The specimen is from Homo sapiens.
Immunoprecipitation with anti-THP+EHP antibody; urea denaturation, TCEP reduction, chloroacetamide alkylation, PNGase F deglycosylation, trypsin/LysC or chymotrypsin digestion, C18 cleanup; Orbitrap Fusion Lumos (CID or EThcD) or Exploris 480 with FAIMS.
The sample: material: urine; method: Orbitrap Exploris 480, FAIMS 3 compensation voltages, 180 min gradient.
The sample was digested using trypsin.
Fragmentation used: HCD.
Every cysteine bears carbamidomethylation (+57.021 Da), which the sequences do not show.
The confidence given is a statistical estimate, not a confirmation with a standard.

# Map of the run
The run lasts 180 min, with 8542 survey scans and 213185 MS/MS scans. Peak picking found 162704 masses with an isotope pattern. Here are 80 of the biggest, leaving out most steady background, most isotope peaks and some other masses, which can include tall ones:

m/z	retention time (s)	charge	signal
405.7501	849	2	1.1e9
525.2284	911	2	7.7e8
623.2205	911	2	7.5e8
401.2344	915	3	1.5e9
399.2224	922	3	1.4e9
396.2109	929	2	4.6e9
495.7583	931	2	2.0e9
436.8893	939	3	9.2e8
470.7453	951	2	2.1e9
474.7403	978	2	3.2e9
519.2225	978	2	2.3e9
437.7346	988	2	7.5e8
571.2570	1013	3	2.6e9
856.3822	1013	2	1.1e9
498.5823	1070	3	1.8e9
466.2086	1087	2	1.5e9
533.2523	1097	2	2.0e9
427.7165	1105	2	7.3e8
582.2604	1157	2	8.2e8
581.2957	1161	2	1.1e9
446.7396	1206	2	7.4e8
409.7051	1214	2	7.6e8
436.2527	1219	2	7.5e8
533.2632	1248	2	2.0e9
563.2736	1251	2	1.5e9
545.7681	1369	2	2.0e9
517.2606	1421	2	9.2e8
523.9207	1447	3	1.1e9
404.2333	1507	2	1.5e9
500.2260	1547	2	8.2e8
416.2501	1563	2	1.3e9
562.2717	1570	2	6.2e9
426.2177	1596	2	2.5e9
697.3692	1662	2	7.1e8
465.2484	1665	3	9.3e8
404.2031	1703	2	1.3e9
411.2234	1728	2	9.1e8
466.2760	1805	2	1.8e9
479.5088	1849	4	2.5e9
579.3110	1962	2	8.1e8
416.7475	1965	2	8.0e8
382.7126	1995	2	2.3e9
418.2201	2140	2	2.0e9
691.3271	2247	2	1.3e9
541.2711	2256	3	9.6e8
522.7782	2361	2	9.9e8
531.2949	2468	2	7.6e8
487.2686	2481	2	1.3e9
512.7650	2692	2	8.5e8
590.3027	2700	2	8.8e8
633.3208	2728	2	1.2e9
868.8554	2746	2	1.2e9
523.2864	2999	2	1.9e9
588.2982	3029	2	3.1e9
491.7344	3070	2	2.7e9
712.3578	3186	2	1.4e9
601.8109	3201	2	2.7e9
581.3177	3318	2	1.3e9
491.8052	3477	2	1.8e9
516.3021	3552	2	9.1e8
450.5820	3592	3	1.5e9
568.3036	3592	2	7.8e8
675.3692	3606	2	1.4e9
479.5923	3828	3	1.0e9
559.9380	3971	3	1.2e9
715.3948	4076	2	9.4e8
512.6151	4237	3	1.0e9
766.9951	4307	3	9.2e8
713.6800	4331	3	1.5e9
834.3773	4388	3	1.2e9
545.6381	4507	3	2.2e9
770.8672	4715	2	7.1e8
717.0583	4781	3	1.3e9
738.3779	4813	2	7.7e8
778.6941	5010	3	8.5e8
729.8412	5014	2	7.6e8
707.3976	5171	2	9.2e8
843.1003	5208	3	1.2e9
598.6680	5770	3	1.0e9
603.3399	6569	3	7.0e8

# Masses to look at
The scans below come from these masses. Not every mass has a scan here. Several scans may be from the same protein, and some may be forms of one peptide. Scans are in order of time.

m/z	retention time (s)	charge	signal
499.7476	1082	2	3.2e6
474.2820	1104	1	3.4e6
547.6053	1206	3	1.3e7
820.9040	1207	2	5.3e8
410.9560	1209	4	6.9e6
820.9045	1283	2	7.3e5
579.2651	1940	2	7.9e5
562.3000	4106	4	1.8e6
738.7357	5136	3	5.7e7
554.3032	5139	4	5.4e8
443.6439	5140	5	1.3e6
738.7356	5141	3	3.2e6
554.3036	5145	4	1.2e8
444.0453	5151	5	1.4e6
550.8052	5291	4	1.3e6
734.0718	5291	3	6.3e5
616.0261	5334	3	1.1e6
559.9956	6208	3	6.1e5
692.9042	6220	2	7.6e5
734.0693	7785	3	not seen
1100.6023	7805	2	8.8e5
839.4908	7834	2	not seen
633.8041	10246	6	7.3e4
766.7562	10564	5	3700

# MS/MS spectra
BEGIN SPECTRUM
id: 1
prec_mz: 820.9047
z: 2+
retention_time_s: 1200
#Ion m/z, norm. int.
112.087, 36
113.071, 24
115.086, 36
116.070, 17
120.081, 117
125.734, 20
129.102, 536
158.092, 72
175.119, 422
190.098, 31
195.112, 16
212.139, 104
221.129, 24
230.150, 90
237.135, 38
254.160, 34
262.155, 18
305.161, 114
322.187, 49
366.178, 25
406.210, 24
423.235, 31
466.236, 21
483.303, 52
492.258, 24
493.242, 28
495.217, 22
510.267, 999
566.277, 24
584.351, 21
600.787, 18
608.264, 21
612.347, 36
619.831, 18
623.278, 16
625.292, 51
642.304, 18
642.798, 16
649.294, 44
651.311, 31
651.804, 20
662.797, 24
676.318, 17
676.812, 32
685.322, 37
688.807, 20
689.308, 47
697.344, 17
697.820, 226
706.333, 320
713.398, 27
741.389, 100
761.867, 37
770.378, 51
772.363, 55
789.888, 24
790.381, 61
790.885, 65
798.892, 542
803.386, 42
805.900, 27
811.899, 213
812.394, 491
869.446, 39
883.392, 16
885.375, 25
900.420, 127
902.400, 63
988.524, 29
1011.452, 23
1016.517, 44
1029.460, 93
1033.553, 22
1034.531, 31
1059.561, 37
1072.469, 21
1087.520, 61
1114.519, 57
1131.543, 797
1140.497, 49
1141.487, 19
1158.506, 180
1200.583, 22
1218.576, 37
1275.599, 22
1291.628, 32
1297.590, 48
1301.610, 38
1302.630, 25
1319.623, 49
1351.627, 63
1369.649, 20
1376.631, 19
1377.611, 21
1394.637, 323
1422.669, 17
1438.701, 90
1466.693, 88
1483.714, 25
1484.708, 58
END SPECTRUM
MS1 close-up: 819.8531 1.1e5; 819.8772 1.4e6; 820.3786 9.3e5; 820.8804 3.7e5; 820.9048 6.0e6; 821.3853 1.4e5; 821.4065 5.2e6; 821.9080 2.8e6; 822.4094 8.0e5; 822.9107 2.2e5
Best hit: TKPREEQFN(deam)STFR
Confidence: 99%
Protein: Immunoglobulin heavy constant gamma 2 (IGHG2, P01859)
Peak labels: 175.119 (y1), 322.187 (y2), 423.235 (y3), 510.267 (y4), 625.292 (y5), 772.363 (y6), 900.420 (y7), 1029.460 (y8), 1158.506 (y9), 706.333 (y11^2), 770.378 (y12^2), 230.150 (b2), 483.303 (b4), 612.347 (b5), 741.389 (b6), 869.446 (b7), 1016.517 (b8), 1131.543 (b9), 566.277 (b9^2), 1218.576 (b10), 1319.623 (b11), 1466.693 (b12), 158.092 (y1-NH3), 305.161 (y2-NH3), 406.210 (y3-NH3), 492.258 (y4-H2O), 493.242 (y4-NH3), 608.264 (y5-NH3), 883.392 (y7-NH3), 1011.452 (y8-H2O), 1140.497 (y9-H2O), 1141.487 (y9-NH3), 1297.590 (y10-NH3), 649.294 (y10-NH3^2), 1394.637 (y11-NH3), 697.820 (y11-NH3^2), 761.867 (y12-NH3^2), 212.139 (b2-H2O), 1114.519 (b9-NH3), 600.787 (b10-H2O^2), 1301.610 (b11-H2O), 651.311 (b11-H2O^2), 651.804 (b11-NH3^2), 584.351 (a5), 713.398 (a6), 988.524 (a8), 1291.628 (a11), 1438.701 (a12), 811.899 (precursor-H2O^2), 812.394 (precursor-NH3^2), 254.160 (internal PR), 112.087 (Imm-R-NH3), 120.081 (Imm-F)

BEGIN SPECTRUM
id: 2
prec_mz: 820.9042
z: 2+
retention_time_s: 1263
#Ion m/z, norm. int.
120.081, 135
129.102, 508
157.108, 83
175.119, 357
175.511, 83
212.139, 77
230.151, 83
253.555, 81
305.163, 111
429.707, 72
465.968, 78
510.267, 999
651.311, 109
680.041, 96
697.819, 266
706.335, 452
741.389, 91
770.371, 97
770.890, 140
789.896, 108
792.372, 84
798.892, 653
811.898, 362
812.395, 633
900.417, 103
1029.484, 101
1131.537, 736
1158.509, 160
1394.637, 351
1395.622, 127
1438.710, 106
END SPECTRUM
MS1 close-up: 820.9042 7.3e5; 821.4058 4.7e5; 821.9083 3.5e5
Same precursor as scan 1. Recurring here: that scan's b6, b9, y1, y4, y7, y9, y11^2 and y12^2.
Best hit: TKPREEQFN(deam)STFR
Confidence: 99%
Protein: Immunoglobulin heavy constant gamma 2 (IGHG2, P01859)
Peak labels: 175.119 (y1), 510.267 (y4), 900.417 (y7), 1029.484 (y8), 1158.509 (y9), 706.335 (y11^2), 770.371 (y12^2), 230.151 (b2), 741.389 (b6), 1131.537 (b9), 157.108 (y1-H2O), 305.163 (y2-NH3), 1394.637 (y11-NH3), 697.819 (y11-NH3^2), 212.139 (b2-H2O), 651.311 (b11-H2O^2), 811.898 (precursor-H2O^2), 812.395 (precursor-NH3^2), 120.081 (Imm-F)

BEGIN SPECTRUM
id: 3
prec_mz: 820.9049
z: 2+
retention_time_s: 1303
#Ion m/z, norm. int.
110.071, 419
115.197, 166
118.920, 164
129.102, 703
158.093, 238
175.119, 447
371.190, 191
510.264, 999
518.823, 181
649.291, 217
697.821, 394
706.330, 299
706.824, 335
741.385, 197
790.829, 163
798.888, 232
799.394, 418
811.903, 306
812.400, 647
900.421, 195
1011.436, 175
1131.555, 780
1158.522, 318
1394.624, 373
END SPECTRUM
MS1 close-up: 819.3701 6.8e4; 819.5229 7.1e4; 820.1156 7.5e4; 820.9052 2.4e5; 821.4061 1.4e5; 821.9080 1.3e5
The same precursor as scan 1, but 2 min later. Recurring here: scan 1's b6, b9, y1, y4, y7, y9 and y11^2.
Best hit: TKPREEQFN(deam)STFR
Confidence: 80%
Other candidates: something unlisted - 20%
Protein: Immunoglobulin heavy constant gamma 2 (IGHG2, P01859), if the peptide is right
Peak labels: 175.119 (y1), 510.264 (y4), 900.421 (y7), 1158.522 (y9), 706.330 (y11^2), 741.385 (b6), 1131.555 (b9), 158.093 (y1-NH3), 1011.436 (y8-H2O), 649.291 (y10-NH3^2), 1394.624 (y11-NH3), 697.821 (y11-NH3^2), 811.903 (precursor-H2O^2), 812.400 (precursor-NH3^2)

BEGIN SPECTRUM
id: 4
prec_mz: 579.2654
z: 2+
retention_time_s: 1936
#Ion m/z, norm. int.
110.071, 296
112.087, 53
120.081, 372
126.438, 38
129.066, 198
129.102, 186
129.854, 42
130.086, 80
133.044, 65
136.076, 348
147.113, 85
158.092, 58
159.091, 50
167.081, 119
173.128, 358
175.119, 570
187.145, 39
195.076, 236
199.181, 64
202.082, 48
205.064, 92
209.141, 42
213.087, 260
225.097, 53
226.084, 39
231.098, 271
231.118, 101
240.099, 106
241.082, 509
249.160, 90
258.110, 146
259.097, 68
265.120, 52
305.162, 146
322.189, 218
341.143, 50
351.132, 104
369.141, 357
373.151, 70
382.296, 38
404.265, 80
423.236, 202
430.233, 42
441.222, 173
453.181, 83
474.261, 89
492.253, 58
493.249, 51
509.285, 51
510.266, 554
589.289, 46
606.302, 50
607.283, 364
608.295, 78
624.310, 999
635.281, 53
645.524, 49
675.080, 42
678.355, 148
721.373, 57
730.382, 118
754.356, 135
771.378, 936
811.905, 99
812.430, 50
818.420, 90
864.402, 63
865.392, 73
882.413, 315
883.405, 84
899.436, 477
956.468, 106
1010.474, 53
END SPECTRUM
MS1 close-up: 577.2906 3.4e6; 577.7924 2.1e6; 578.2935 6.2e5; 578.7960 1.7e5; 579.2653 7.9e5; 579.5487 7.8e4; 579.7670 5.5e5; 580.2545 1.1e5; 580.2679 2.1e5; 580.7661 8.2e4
Against scan 1, this peptide measures about 483.28 Da lighter. Shared peaks include scan 1's y1, y2, y3 and y4.
Best hit: EEQFNSTFR
Confidence: 99%
Protein: Immunoglobulin heavy constant gamma 2 (IGHG2, P01859)
Peak labels: 175.119 (y1), 322.189 (y2), 423.236 (y3), 510.266 (y4), 624.310 (y5), 771.378 (y6), 899.436 (y7), 158.092 (y1-NH3), 305.162 (y2-NH3), 492.253 (y4-H2O), 606.302 (y5-H2O), 607.283 (y5-NH3), 754.356 (y6-NH3), 882.413 (y7-NH3), 441.222 (y7-H2O^2), 1010.474 (y8-H2O), 241.082 (b2-H2O), 369.141 (b3-H2O), 231.098 (a2), 202.082 (internal NS), 240.099 (internal EQ-H2O), 258.110 (internal EQ), 112.087 (Imm-R-NH3), 120.081 (Imm-F)

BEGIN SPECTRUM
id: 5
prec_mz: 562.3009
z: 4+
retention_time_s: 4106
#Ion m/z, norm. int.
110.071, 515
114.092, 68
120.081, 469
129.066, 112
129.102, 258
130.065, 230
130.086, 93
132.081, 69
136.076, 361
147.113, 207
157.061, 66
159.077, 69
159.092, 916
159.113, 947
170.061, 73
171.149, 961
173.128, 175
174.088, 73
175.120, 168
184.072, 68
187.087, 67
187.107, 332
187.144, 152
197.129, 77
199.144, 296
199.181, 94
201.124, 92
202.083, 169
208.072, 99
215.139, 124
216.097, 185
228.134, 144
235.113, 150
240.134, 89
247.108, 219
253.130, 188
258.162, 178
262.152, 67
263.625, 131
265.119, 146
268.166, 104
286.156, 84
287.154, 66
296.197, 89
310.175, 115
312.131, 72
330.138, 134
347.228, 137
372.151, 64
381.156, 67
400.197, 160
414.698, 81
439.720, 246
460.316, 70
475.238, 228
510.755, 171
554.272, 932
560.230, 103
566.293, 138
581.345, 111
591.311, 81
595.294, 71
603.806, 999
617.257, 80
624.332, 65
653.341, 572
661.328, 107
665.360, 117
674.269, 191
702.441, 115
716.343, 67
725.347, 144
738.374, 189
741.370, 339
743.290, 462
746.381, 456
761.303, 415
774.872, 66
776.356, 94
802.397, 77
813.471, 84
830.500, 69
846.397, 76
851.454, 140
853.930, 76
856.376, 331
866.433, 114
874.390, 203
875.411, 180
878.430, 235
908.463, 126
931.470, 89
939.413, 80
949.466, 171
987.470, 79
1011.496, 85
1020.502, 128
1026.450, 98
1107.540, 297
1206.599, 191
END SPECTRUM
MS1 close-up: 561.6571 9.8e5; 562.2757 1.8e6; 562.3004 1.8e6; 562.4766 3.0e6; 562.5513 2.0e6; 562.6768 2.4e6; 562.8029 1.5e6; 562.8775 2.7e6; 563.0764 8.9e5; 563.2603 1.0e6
Best hit: VVSVLTVVHQDW(diox)LNGKEYK
Confidence: 70%
Other candidates: something unlisted - 30%
Protein: Immunoglobulin heavy constant gamma 2 (IGHG2, P01859), if the peptide is right
Peak labels: 147.113 (y1), 310.175 (y2), 624.332 (y5), 738.374 (y6), 851.454 (y7), 725.347 (y11^2), 774.872 (y12^2), 931.470 (y15^2), 199.144 (b2), 129.102 (y1-H2O), 130.086 (y1-NH3), 268.166 (b3-H2O), 171.149 (a2), 110.071 (Imm-H), 136.076 (Imm-Y), 159.092 (Imm-W)

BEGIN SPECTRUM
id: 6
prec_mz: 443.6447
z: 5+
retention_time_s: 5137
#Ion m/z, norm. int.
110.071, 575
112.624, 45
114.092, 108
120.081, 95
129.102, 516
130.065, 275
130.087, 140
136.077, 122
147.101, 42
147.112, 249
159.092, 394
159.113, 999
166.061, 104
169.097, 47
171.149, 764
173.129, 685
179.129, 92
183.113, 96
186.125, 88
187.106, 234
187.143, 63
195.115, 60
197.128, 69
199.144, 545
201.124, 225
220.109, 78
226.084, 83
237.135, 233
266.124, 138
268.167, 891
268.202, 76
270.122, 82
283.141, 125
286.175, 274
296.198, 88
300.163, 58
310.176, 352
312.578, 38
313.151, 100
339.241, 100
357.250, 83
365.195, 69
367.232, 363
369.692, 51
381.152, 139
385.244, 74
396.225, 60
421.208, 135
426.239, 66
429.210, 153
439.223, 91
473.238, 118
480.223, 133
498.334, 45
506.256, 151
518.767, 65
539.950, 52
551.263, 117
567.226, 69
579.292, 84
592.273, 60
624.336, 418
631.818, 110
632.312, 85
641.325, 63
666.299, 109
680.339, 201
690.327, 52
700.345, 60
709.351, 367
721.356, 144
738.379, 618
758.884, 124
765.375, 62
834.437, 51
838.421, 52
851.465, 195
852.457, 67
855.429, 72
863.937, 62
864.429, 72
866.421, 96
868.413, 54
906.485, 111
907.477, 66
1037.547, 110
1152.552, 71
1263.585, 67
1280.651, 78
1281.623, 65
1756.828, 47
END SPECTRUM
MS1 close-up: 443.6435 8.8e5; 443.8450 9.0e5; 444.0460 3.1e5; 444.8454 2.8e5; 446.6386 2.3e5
Best hit: VVSVLTVVHQDWLNGKEYK
Confidence: 99%
Protein: Immunoglobulin heavy constant gamma 2 (IGHG2, P01859)
Peak labels: 147.112 (y1), 310.176 (y2), 439.223 (y3), 220.109 (y3^2), 624.336 (y5), 738.379 (y6), 369.692 (y6^2), 851.465 (y7), 426.239 (y7^2), 1037.547 (y8), 1152.552 (y9), 1280.651 (y10), 709.351 (y11^2), 473.238 (y11^3), 758.884 (y12^2), 506.256 (y12^3), 199.144 (b2), 286.175 (b3), 385.244 (b4), 498.334 (b5), 129.102 (y1-H2O), 130.087 (y1-NH3), 421.208 (y3-H2O), 721.356 (y6-NH3), 834.437 (y7-NH3), 1263.585 (y10-NH3), 631.818 (y10-H2O^2), 632.312 (y10-NH3^2), 700.345 (y11-H2O^2), 906.485 (y15-H2O^2), 268.167 (b3-H2O), 367.232 (b4-H2O), 171.149 (a2), 357.250 (a4), 159.113 (internal VS-CO), 169.097 (internal VS-H2O), 173.129 (internal TV-CO), 183.113 (internal TV-H2O), 186.125 (internal GK), 187.106 (internal VS), 201.124 (internal TV), 237.135 (internal VH), 266.124 (internal HQ), 365.195 (internal VHQ), 381.152 (internal HQD), 429.210 (internal NGKE), 480.223 (internal VHQD), 110.071 (Imm-H), 136.077 (Imm-Y), 159.092 (Imm-W)

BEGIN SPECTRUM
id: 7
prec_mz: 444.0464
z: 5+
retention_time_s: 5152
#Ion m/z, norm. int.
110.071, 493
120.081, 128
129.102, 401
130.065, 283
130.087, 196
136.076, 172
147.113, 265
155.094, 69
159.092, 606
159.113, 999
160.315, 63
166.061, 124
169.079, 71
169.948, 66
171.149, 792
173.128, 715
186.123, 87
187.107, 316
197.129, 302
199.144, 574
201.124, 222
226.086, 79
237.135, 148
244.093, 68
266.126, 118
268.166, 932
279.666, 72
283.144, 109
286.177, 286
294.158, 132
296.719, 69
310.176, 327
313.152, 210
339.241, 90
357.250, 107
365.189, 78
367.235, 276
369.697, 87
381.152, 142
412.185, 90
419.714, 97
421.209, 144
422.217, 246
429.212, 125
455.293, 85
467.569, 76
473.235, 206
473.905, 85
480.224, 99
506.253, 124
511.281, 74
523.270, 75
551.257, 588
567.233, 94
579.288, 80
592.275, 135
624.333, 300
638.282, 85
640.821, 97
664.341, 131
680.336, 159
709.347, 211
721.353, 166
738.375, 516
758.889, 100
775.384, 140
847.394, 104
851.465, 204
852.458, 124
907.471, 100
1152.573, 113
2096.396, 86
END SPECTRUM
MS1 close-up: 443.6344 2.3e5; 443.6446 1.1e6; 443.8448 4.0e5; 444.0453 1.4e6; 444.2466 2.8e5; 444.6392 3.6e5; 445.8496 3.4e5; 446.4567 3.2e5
Best hit: VVSVLTVVHQDWLNGKEYK picked at isotope +2
Confidence: 99%
Protein: Immunoglobulin heavy constant gamma 2 (IGHG2, P01859)
Peak labels: 147.113 (y1), 310.176 (y2), 624.333 (y5), 738.375 (y6), 369.697 (y6^2), 851.465 (y7), 1152.573 (y9), 640.821 (y10^2), 709.347 (y11^2), 473.235 (y11^3), 758.889 (y12^2), 506.253 (y12^3), 199.144 (b2), 286.177 (b3), 129.102 (y1-H2O), 130.087 (y1-NH3), 421.209 (y3-H2O), 721.353 (y6-NH3), 268.166 (b3-H2O), 367.235 (b4-H2O), 171.149 (a2), 159.113 (internal VS-CO), 173.128 (internal TV-CO), 186.123 (internal GK), 187.107 (internal VS), 201.124 (internal TV), 237.135 (internal VH), 244.093 (internal QD), 266.126 (internal HQ), 381.152 (internal HQD), 429.212 (internal NGKE), 480.224 (internal VHQD), 567.233 (internal HQDW), 110.071 (Imm-H), 136.076 (Imm-Y), 159.092 (Imm-W)

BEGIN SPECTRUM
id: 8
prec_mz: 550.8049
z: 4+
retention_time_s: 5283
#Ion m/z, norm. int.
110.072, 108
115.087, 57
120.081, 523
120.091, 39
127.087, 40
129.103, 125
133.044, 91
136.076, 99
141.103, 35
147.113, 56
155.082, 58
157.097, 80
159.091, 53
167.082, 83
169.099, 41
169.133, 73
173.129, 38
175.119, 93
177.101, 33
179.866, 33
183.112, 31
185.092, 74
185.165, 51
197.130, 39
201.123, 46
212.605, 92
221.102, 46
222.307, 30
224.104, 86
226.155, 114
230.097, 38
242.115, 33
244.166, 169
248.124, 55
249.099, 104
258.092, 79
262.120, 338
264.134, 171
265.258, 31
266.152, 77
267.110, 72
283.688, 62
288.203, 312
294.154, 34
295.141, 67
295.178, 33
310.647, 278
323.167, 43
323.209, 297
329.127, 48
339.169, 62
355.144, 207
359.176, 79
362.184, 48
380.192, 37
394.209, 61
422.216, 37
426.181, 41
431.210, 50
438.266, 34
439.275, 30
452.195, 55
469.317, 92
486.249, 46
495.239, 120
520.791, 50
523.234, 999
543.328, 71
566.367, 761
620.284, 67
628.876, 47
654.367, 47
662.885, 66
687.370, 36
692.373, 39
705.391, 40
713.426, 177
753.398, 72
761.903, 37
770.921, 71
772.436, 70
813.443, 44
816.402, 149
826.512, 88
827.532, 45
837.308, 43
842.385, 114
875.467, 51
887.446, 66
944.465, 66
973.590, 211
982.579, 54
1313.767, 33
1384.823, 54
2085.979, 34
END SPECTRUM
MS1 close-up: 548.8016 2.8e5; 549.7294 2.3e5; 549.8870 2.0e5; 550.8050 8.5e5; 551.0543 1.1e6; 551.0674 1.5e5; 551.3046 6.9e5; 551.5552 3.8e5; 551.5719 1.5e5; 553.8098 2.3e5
Best hit: PPCPAPPVAGPSVFLFPPKPK
Confidence: 99%
Protein: Immunoglobulin heavy constant gamma 2 (IGHG2, P01859)
Peak labels: 147.113 (y1), 244.166 (y2), 469.317 (y4), 566.367 (y5), 283.688 (y5^2), 713.426 (y6), 826.512 (y7), 973.590 (y8), 628.876 (y11^2), 1313.767 (y12), 355.144 (b3), 452.195 (b4), 523.234 (b5), 620.284 (b6), 816.402 (b8), 887.446 (b9), 944.465 (b10), 129.103 (y1-H2O), 226.155 (y2-H2O), 177.101 (b2-H2O), 495.239 (a5), 127.087 (internal GP-CO), 141.103 (internal PA-CO), 155.082 (internal GP), 157.097 (internal PS-CO), 167.082 (internal PS-H2O), 169.099 (internal PA), 169.133 (internal PV-CO), 185.092 (internal PS), 197.130 (internal PV), 224.104 (internal GPS-H2O), 230.097 (internal PC-CO), 242.115 (internal GPS), 258.092 (internal PC), 266.152 (internal PAP), 323.209 (internal PPK), 329.127 (internal CPA), 426.181 (internal PCPA), 120.081 (Imm-F), 133.044 (Imm-C(cam))

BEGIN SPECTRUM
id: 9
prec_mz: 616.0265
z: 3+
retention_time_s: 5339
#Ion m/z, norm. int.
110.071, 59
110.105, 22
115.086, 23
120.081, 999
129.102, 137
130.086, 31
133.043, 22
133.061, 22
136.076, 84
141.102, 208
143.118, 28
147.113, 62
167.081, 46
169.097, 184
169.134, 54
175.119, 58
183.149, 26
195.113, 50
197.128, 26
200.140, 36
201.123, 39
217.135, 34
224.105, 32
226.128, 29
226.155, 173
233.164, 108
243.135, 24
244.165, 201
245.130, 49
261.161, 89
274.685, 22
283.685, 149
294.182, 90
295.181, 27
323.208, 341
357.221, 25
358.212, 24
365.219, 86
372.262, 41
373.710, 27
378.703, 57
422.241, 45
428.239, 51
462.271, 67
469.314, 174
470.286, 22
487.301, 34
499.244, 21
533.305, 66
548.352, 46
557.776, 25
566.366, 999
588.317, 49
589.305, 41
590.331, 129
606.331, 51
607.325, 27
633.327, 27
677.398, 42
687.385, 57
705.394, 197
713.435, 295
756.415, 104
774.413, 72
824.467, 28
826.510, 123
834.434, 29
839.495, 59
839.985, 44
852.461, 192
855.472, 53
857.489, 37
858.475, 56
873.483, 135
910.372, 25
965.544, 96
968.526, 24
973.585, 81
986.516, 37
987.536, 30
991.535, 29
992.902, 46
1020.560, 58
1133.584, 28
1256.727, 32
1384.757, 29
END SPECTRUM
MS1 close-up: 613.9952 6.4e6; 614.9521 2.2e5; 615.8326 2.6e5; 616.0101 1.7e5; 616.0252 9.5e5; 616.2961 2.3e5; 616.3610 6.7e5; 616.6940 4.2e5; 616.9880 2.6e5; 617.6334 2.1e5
Against scan 8, this peptide measures about 354.13 Da lighter. Recurring here: scan 8's y1, y2, y4, y5, y5^2, y6, y7 and y8. Moved by the same mass: scan 8's b5 to 169.097 (b2 here), b8 to 462.271 (b5 here), b9 to 533.305 (b6 here), b10 to 590.331 (b7 here).
Best hit: PAPPVAGPSVFLFPPKPK
Confidence: 99%
Protein: Immunoglobulin heavy constant gamma 2 (IGHG2, P01859)
Peak labels: 147.113 (y1), 244.165 (y2), 372.262 (y3), 469.314 (y4), 566.366 (y5), 283.685 (y5^2), 713.435 (y6), 357.221 (y6^2), 826.510 (y7), 973.585 (y8), 487.301 (y8^2), 1256.727 (y11), 839.495 (y16^2), 169.097 (b2), 462.271 (b5), 533.305 (b6), 590.331 (b7), 687.385 (b8), 774.413 (b9), 873.483 (b10), 1020.560 (b11), 129.102 (y1-H2O), 130.086 (y1-NH3), 226.155 (y2-H2O), 756.415 (b9-H2O), 855.472 (b10-H2O), 141.102 (a2), 169.134 (internal PV-CO), 195.113 (internal PP), 197.128 (internal PV), 217.135 (internal FP-CO), 233.164 (internal FL-CO), 245.130 (internal FP), 261.161 (internal FL), 294.182 (internal PPV), 323.208 (internal PPK), 358.212 (internal LFP), 365.219 (internal APPV), 422.241 (internal PPVAG), 120.081 (Imm-F)

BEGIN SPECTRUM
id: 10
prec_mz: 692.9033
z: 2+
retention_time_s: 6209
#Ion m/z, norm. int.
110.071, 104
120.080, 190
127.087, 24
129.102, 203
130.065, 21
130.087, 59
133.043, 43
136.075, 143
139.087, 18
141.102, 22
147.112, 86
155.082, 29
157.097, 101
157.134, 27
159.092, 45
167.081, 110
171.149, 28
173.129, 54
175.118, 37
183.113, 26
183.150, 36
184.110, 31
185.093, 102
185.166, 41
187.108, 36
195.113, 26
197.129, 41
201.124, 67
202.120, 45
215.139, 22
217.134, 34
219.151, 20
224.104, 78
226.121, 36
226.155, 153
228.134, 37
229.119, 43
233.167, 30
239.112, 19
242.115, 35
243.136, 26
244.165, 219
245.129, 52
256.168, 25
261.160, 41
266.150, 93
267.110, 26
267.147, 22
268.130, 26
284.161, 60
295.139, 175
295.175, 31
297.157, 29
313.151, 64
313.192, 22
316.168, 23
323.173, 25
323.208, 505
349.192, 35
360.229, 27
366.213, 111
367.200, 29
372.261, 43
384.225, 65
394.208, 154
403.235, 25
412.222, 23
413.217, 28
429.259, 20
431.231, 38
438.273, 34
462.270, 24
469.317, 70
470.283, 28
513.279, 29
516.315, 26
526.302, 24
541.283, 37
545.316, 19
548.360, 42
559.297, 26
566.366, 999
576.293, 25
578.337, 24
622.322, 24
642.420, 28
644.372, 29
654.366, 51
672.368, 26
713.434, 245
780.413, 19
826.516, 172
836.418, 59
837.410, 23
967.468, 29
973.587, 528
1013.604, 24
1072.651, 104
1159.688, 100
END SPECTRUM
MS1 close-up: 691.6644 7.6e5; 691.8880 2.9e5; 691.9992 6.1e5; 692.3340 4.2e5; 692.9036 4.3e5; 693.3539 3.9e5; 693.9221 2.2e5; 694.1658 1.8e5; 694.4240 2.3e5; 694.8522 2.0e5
Against scan 9, the neutral mass is about 461.27 Da lighter. Recurring here: that scan's y1, y2, y3, y4, y5, y6, y7 and y8. Shifted by that mass: scan 9's b8 to 226.121 (b3 here), b9 to 313.151 (b4 here), b10 to 412.222 (b5 here), b11 to 559.297 (b6 here).
Best hit: AGPSVFLFPPKPK
Confidence: 99%
Protein: Immunoglobulin heavy constant gamma 2 (IGHG2, P01859)
Peak labels: 147.112 (y1), 244.165 (y2), 372.261 (y3), 469.317 (y4), 566.366 (y5), 713.434 (y6), 826.516 (y7), 973.587 (y8), 1072.651 (y9), 1159.688 (y10), 226.121 (b3), 313.151 (b4), 412.222 (b5), 559.297 (b6), 672.368 (b7), 129.102 (y1-H2O), 130.087 (y1-NH3), 226.155 (y2-H2O), 295.139 (b4-H2O), 394.208 (b5-H2O), 541.283 (b6-H2O), 654.366 (b7-H2O), 384.225 (a5), 127.087 (internal GP-CO), 155.082 (internal GP), 157.097 (internal PS-CO), 167.081 (internal PS-H2O), 185.093 (internal PS), 187.108 (internal SV), 195.113 (internal PP), 217.134 (internal FP-CO), 224.104 (internal GPS-H2O), 233.167 (internal FL-CO), 242.115 (internal GPS), 245.129 (internal FP), 261.160 (internal FL), 266.150 (internal PSV-H2O), 284.161 (internal PSV), 323.208 (internal PPK), 360.229 (internal VFL), 431.231 (internal PSVF), 120.080 (Imm-F)

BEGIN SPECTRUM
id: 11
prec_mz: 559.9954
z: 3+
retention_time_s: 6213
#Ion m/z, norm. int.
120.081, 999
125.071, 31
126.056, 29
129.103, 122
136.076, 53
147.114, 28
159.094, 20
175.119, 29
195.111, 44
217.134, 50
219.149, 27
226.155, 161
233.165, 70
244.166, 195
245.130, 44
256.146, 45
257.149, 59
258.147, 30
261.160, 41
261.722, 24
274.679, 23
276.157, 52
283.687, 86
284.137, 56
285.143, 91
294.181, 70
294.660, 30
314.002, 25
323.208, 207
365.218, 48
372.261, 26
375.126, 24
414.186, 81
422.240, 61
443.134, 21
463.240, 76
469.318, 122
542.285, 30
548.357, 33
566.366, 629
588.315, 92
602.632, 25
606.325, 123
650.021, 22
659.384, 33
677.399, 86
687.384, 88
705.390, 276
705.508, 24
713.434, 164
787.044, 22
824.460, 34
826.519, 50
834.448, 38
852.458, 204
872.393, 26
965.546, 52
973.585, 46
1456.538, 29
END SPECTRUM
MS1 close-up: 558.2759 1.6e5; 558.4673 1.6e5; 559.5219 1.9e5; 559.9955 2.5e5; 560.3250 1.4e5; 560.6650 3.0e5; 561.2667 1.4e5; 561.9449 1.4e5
Relative to scan 9, this peptide measures about 168.09 Da lighter. Shared peaks include that scan's y2, y3, y4, y5, y5^2, y6, y7 and y8. Shifted by that mass: scan 9's b5 to 294.181 (b3 here), b6 to 365.218 (b4 here), b7 to 422.240 (b5 here), b9 to 606.325 (b7 here), b10 to 705.390 (b8 here).
Best hit: PPVAGPSVFLFPPKPK
Confidence: 99%
Protein: Immunoglobulin heavy constant gamma 2 (IGHG2, P01859)
Peak labels: 147.114 (y1), 244.166 (y2), 372.261 (y3), 469.318 (y4), 566.366 (y5), 283.687 (y5^2), 713.434 (y6), 826.519 (y7), 973.585 (y8), 195.111 (b2), 294.181 (b3), 365.218 (b4), 422.240 (b5), 606.325 (b7), 705.390 (b8), 852.458 (b9), 965.546 (b10), 129.103 (y1-H2O), 226.155 (y2-H2O), 588.315 (b7-H2O), 687.384 (b8-H2O), 834.448 (b9-H2O), 677.399 (a8), 217.134 (internal FP-CO), 233.165 (internal FL-CO), 245.130 (internal FP), 261.160 (internal FL), 323.208 (internal PPK), 120.081 (Imm-F)

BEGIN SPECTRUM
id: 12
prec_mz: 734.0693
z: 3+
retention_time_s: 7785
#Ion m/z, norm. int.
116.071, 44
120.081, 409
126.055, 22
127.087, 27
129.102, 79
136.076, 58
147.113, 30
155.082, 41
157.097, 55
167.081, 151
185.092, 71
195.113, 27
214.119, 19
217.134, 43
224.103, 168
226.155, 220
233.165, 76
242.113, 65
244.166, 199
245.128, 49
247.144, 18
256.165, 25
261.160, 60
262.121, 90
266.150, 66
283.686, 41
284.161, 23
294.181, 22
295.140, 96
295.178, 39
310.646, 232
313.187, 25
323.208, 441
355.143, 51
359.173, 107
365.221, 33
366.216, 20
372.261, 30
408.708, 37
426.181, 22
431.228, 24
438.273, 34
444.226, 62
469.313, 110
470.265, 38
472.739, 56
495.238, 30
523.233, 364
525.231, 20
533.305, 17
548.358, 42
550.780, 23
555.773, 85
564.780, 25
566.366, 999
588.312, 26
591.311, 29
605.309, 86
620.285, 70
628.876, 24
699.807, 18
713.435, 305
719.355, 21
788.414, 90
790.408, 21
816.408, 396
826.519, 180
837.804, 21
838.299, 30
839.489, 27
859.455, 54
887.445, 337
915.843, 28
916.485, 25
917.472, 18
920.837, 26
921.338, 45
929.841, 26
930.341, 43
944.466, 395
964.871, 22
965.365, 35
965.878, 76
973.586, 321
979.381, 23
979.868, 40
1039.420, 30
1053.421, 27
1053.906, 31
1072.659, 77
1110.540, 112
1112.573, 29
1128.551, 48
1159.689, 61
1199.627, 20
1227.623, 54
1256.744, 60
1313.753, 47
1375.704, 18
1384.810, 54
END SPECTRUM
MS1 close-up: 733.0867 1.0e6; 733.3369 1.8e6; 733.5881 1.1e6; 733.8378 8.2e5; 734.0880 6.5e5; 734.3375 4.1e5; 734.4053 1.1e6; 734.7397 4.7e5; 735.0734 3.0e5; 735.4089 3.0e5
The same neutral mass as scan 8, in a different charge state, but 42 min later. The peaks in common include that scan's y4, y5, y5^2, y6, y7, y8, y11^2 and y12.
Best hit: PPCPAPPVAGPSVFLFPPKPK
Confidence: 99%
Protein: Immunoglobulin heavy constant gamma 2 (IGHG2, P01859)
Peak labels: 147.113 (y1), 244.166 (y2), 372.261 (y3), 469.313 (y4), 566.366 (y5), 283.686 (y5^2), 713.435 (y6), 826.519 (y7), 973.586 (y8), 1072.659 (y9), 1159.689 (y10), 1256.744 (y11), 628.876 (y11^2), 1313.753 (y12), 1384.810 (y13), 839.489 (y16^2), 195.113 (b2), 355.143 (b3), 523.233 (b5), 620.285 (b6), 816.408 (b8), 887.445 (b9), 944.466 (b10), 1128.551 (b12), 1227.623 (b13), 129.102 (y1-H2O), 226.155 (y2-H2O), 1110.540 (b12-H2O), 495.238 (a5), 788.414 (a8), 859.455 (a9), 1199.627 (a13), 127.087 (internal GP-CO), 155.082 (internal GP), 157.097 (internal PS-CO), 167.081 (internal PS-H2O), 185.092 (internal PS), 217.134 (internal FP-CO), 224.103 (internal GPS-H2O), 233.165 (internal FL-CO), 242.113 (internal GPS), 245.128 (internal FP), 247.144 (internal VF), 261.160 (internal FL), 266.150 (internal PAP), 284.161 (internal PSV), 294.181 (internal PPV), 323.208 (internal PPK), 365.221 (internal APPV), 426.181 (internal PCPA), 431.228 (internal PSVF), 533.305 (internal PAPPVA), 120.081 (Imm-F)

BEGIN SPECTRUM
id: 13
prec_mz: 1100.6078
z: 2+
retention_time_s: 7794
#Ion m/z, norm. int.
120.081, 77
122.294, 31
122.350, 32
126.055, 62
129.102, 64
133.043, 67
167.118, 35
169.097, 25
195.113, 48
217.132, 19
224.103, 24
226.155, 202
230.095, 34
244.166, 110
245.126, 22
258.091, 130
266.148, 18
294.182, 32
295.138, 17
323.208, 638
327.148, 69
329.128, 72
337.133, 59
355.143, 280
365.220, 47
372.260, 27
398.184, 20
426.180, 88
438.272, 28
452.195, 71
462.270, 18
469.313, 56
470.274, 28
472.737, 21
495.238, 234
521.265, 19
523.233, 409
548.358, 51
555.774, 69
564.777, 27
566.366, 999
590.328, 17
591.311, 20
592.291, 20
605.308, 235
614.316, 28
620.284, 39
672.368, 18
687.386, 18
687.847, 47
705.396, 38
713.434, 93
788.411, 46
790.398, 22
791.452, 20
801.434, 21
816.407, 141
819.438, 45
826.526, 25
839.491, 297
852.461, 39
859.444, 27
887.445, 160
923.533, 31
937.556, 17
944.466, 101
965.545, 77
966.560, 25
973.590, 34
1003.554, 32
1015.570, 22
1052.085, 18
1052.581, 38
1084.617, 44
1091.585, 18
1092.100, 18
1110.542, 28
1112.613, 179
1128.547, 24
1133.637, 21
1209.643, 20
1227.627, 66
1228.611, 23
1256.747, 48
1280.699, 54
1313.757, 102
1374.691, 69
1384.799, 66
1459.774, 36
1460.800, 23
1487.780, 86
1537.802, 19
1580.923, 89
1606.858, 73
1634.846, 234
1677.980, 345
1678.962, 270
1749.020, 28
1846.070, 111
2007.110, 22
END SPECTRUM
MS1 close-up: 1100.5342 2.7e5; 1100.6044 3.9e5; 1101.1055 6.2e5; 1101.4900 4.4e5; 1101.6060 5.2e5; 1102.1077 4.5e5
Same neutral mass as scan 8, in a different charge state, but 42 min later. The peaks in common include that scan's b10, y2, y4, y5, y6, y7, y8 and y12.
Best hit: PPCPAPPVAGPSVFLFPPKPK
Confidence: 99%
Protein: Immunoglobulin heavy constant gamma 2 (IGHG2, P01859)
Peak labels: 244.166 (y2), 372.260 (y3), 469.313 (y4), 566.366 (y5), 713.434 (y6), 826.526 (y7), 973.590 (y8), 1256.747 (y11), 1313.757 (y12), 1384.799 (y13), 1580.923 (y15), 1677.980 (y16), 839.491 (y16^2), 1749.020 (y17), 1846.070 (y18), 923.533 (y18^2), 1003.554 (y19^2), 1052.085 (y20^2), 195.113 (b2), 355.143 (b3), 452.195 (b4), 523.233 (b5), 620.284 (b6), 816.407 (b8), 887.445 (b9), 944.466 (b10), 1128.547 (b12), 1227.627 (b13), 1374.691 (b14), 1487.780 (b15), 1634.846 (b16), 129.102 (y1-H2O), 226.155 (y2-H2O), 337.133 (b3-H2O), 1110.542 (b12-H2O), 167.118 (a2), 327.148 (a3), 495.238 (a5), 592.291 (a6), 788.411 (a8), 1459.774 (a15), 1091.585 (precursor-H2O^2), 1092.100 (precursor-NH3^2), 169.097 (internal PA), 217.132 (internal FP-CO), 230.095 (internal PC-CO), 245.126 (internal FP), 258.091 (internal PC), 266.148 (internal PAP), 294.182 (internal PPV), 323.208 (internal PPK), 329.128 (internal CPA), 365.220 (internal APPV), 426.180 (internal PCPA), 462.270 (internal PAPPV), 470.274 (internal FPPK), 120.081 (Imm-F), 133.043 (Imm-C(cam)), 1052.581 (y20^2 M+1)

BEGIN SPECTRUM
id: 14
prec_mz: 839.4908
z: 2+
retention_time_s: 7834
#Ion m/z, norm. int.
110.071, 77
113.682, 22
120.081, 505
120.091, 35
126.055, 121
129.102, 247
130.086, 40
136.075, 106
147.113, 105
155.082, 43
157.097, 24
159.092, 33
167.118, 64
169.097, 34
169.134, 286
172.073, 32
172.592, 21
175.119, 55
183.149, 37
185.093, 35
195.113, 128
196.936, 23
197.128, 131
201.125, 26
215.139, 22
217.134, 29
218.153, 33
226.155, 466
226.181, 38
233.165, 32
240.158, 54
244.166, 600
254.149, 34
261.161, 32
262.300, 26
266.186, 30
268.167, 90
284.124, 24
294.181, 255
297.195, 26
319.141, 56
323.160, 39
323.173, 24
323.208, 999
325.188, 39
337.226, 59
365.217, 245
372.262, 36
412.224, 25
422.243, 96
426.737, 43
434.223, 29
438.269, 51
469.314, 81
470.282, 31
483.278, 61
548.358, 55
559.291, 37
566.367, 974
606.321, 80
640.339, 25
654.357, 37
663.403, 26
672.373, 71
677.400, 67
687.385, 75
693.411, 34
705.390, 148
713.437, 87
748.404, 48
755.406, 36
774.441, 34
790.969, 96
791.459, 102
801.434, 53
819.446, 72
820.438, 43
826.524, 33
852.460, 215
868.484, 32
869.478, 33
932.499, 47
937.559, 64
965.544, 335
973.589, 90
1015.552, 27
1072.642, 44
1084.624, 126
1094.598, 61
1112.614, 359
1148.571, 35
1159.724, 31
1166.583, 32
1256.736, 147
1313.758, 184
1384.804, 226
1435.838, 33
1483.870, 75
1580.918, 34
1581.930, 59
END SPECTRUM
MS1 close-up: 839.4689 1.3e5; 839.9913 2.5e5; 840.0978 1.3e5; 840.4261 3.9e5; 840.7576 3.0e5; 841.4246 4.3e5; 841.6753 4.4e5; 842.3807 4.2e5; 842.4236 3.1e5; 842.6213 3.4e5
Same neutral mass as scan 11, in a different charge state, but 27 min later. The peaks in common include scan 11's y1, y2, y3, y4, y5, y6, y7 and y8.
Best hit: PPVAGPSVFLFPPKPK
Confidence: 99%
Protein: Immunoglobulin heavy constant gamma 2 (IGHG2, P01859)
Peak labels: 147.113 (y1), 244.166 (y2), 372.262 (y3), 469.314 (y4), 566.367 (y5), 713.437 (y6), 826.524 (y7), 973.589 (y8), 1072.642 (y9), 1256.736 (y11), 1313.758 (y12), 1384.804 (y13), 1483.870 (y14), 1580.918 (y15), 790.969 (y15^2), 195.113 (b2), 294.181 (b3), 365.217 (b4), 422.243 (b5), 606.321 (b7), 705.390 (b8), 852.460 (b9), 965.544 (b10), 1112.614 (b11), 129.102 (y1-H2O), 130.086 (y1-NH3), 226.155 (y2-H2O), 687.385 (b8-H2O), 1094.598 (b11-H2O), 167.118 (a2), 266.186 (a3), 337.226 (a4), 677.400 (a8), 1084.624 (a11), 155.082 (internal GP), 157.097 (internal PS-CO), 169.134 (internal PV-CO), 185.093 (internal PS), 197.128 (internal PV), 233.165 (internal FL-CO), 261.161 (internal FL), 268.167 (internal PVA), 323.208 (internal PPK), 325.188 (internal PVAG), 120.081 (Imm-F), 1581.930 (y15 M+1)

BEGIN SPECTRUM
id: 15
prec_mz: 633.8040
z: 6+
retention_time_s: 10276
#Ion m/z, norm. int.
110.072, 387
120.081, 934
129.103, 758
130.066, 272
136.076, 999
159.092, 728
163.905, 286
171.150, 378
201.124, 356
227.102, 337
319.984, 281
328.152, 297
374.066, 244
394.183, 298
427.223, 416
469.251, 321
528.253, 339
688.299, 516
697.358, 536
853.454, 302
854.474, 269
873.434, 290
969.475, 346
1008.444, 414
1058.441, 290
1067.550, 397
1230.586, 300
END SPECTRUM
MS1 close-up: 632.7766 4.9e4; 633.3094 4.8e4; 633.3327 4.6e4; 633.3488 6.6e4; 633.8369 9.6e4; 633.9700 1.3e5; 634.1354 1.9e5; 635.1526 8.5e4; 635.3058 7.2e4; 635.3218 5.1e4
Best hit: TPEVTCVVVDVSHEDPEVQFNWYVDGVEVHNAK
Confidence: 55%
Other candidates: something unlisted - 45%
Protein: Immunoglobulin heavy constant gamma 2 (IGHG2, P01859), if the peptide is right
Peak labels: 469.251 (y4), 697.358 (y6), 853.454 (y8), 1067.550 (y10), 328.152 (b3), 427.223 (b4), 688.299 (b6), 129.103 (y1-H2O), 201.124 (y2-NH3), 227.102 (internal PE), 110.072 (Imm-H), 120.081 (Imm-F), 136.076 (Imm-Y), 159.092 (Imm-W)

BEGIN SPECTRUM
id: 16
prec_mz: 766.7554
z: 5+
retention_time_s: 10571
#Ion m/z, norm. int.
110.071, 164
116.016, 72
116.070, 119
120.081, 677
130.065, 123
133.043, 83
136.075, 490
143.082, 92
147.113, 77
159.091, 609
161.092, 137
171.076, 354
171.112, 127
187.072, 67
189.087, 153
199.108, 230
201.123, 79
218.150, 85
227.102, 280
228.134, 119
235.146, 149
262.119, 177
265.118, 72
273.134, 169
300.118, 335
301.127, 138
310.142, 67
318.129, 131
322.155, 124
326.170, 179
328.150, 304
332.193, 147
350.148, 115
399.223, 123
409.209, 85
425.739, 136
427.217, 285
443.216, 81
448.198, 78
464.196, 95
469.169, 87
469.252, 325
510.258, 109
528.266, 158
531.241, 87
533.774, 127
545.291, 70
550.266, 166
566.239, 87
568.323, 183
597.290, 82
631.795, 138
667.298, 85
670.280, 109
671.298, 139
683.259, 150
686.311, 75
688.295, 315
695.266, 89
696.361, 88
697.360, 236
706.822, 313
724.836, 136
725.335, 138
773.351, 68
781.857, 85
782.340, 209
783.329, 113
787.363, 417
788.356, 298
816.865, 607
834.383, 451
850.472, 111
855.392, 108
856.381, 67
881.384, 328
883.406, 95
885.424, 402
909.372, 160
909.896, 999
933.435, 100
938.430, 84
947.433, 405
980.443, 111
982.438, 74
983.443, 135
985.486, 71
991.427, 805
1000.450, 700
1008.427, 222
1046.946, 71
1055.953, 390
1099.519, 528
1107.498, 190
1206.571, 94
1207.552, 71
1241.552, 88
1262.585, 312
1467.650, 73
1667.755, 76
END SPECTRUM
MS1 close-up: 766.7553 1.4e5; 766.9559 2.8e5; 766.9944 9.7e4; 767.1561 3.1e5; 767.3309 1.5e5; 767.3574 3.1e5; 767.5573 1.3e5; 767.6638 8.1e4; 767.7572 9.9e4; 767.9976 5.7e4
Best hit: not identified

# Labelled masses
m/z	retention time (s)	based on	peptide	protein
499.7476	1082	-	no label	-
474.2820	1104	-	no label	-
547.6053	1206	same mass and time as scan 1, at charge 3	TKPREEQFN(deam)STFR	IGHG2
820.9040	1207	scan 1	TKPREEQFN(deam)STFR	IGHG2
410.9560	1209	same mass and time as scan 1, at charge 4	TKPREEQFN(deam)STFR	IGHG2
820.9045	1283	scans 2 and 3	TKPREEQFN(deam)STFR	IGHG2
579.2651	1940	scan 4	EEQFNSTFR	IGHG2
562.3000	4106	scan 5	VVSVLTVVHQDW(diox)LNGKEYK (uncertain)	IGHG2, if the peptide is right
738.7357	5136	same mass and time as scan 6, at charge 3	VVSVLTVVHQDWLNGKEYK	IGHG2
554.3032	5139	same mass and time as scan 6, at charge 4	VVSVLTVVHQDWLNGKEYK	IGHG2
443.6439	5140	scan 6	VVSVLTVVHQDWLNGKEYK	IGHG2
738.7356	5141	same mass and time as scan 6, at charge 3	VVSVLTVVHQDWLNGKEYK	IGHG2
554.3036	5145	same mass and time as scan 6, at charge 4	VVSVLTVVHQDWLNGKEYK	IGHG2
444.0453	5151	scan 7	VVSVLTVVHQDWLNGKEYK picked at isotope +2	IGHG2
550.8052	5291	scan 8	PPCPAPPVAGPSVFLFPPKPK	IGHG2
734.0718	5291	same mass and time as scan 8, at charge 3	PPCPAPPVAGPSVFLFPPKPK	IGHG2
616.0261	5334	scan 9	PAPPVAGPSVFLFPPKPK	IGHG2
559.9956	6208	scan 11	PPVAGPSVFLFPPKPK	IGHG2
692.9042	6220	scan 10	AGPSVFLFPPKPK	IGHG2
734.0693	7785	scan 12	PPCPAPPVAGPSVFLFPPKPK	IGHG2
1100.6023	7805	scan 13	PPCPAPPVAGPSVFLFPPKPK	IGHG2
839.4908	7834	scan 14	PPVAGPSVFLFPPKPK	IGHG2
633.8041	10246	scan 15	TPEVTCVVVDVSHEDPEVQFNWYVDGVEVHNAK (uncertain)	IGHG2, if the peptide is right
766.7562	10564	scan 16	no label	-

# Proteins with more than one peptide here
- Scans 1, 2, 4, 6, 7, 8, 9, 10, 11, 12, 13 and 14: 7 peptides of Immunoglobulin heavy constant gamma 2 (IGHG2, P01859). These scans cover residues 107-127 and 168-199 of its 395 residues. Scans 3, 5 and 15 may belong here too.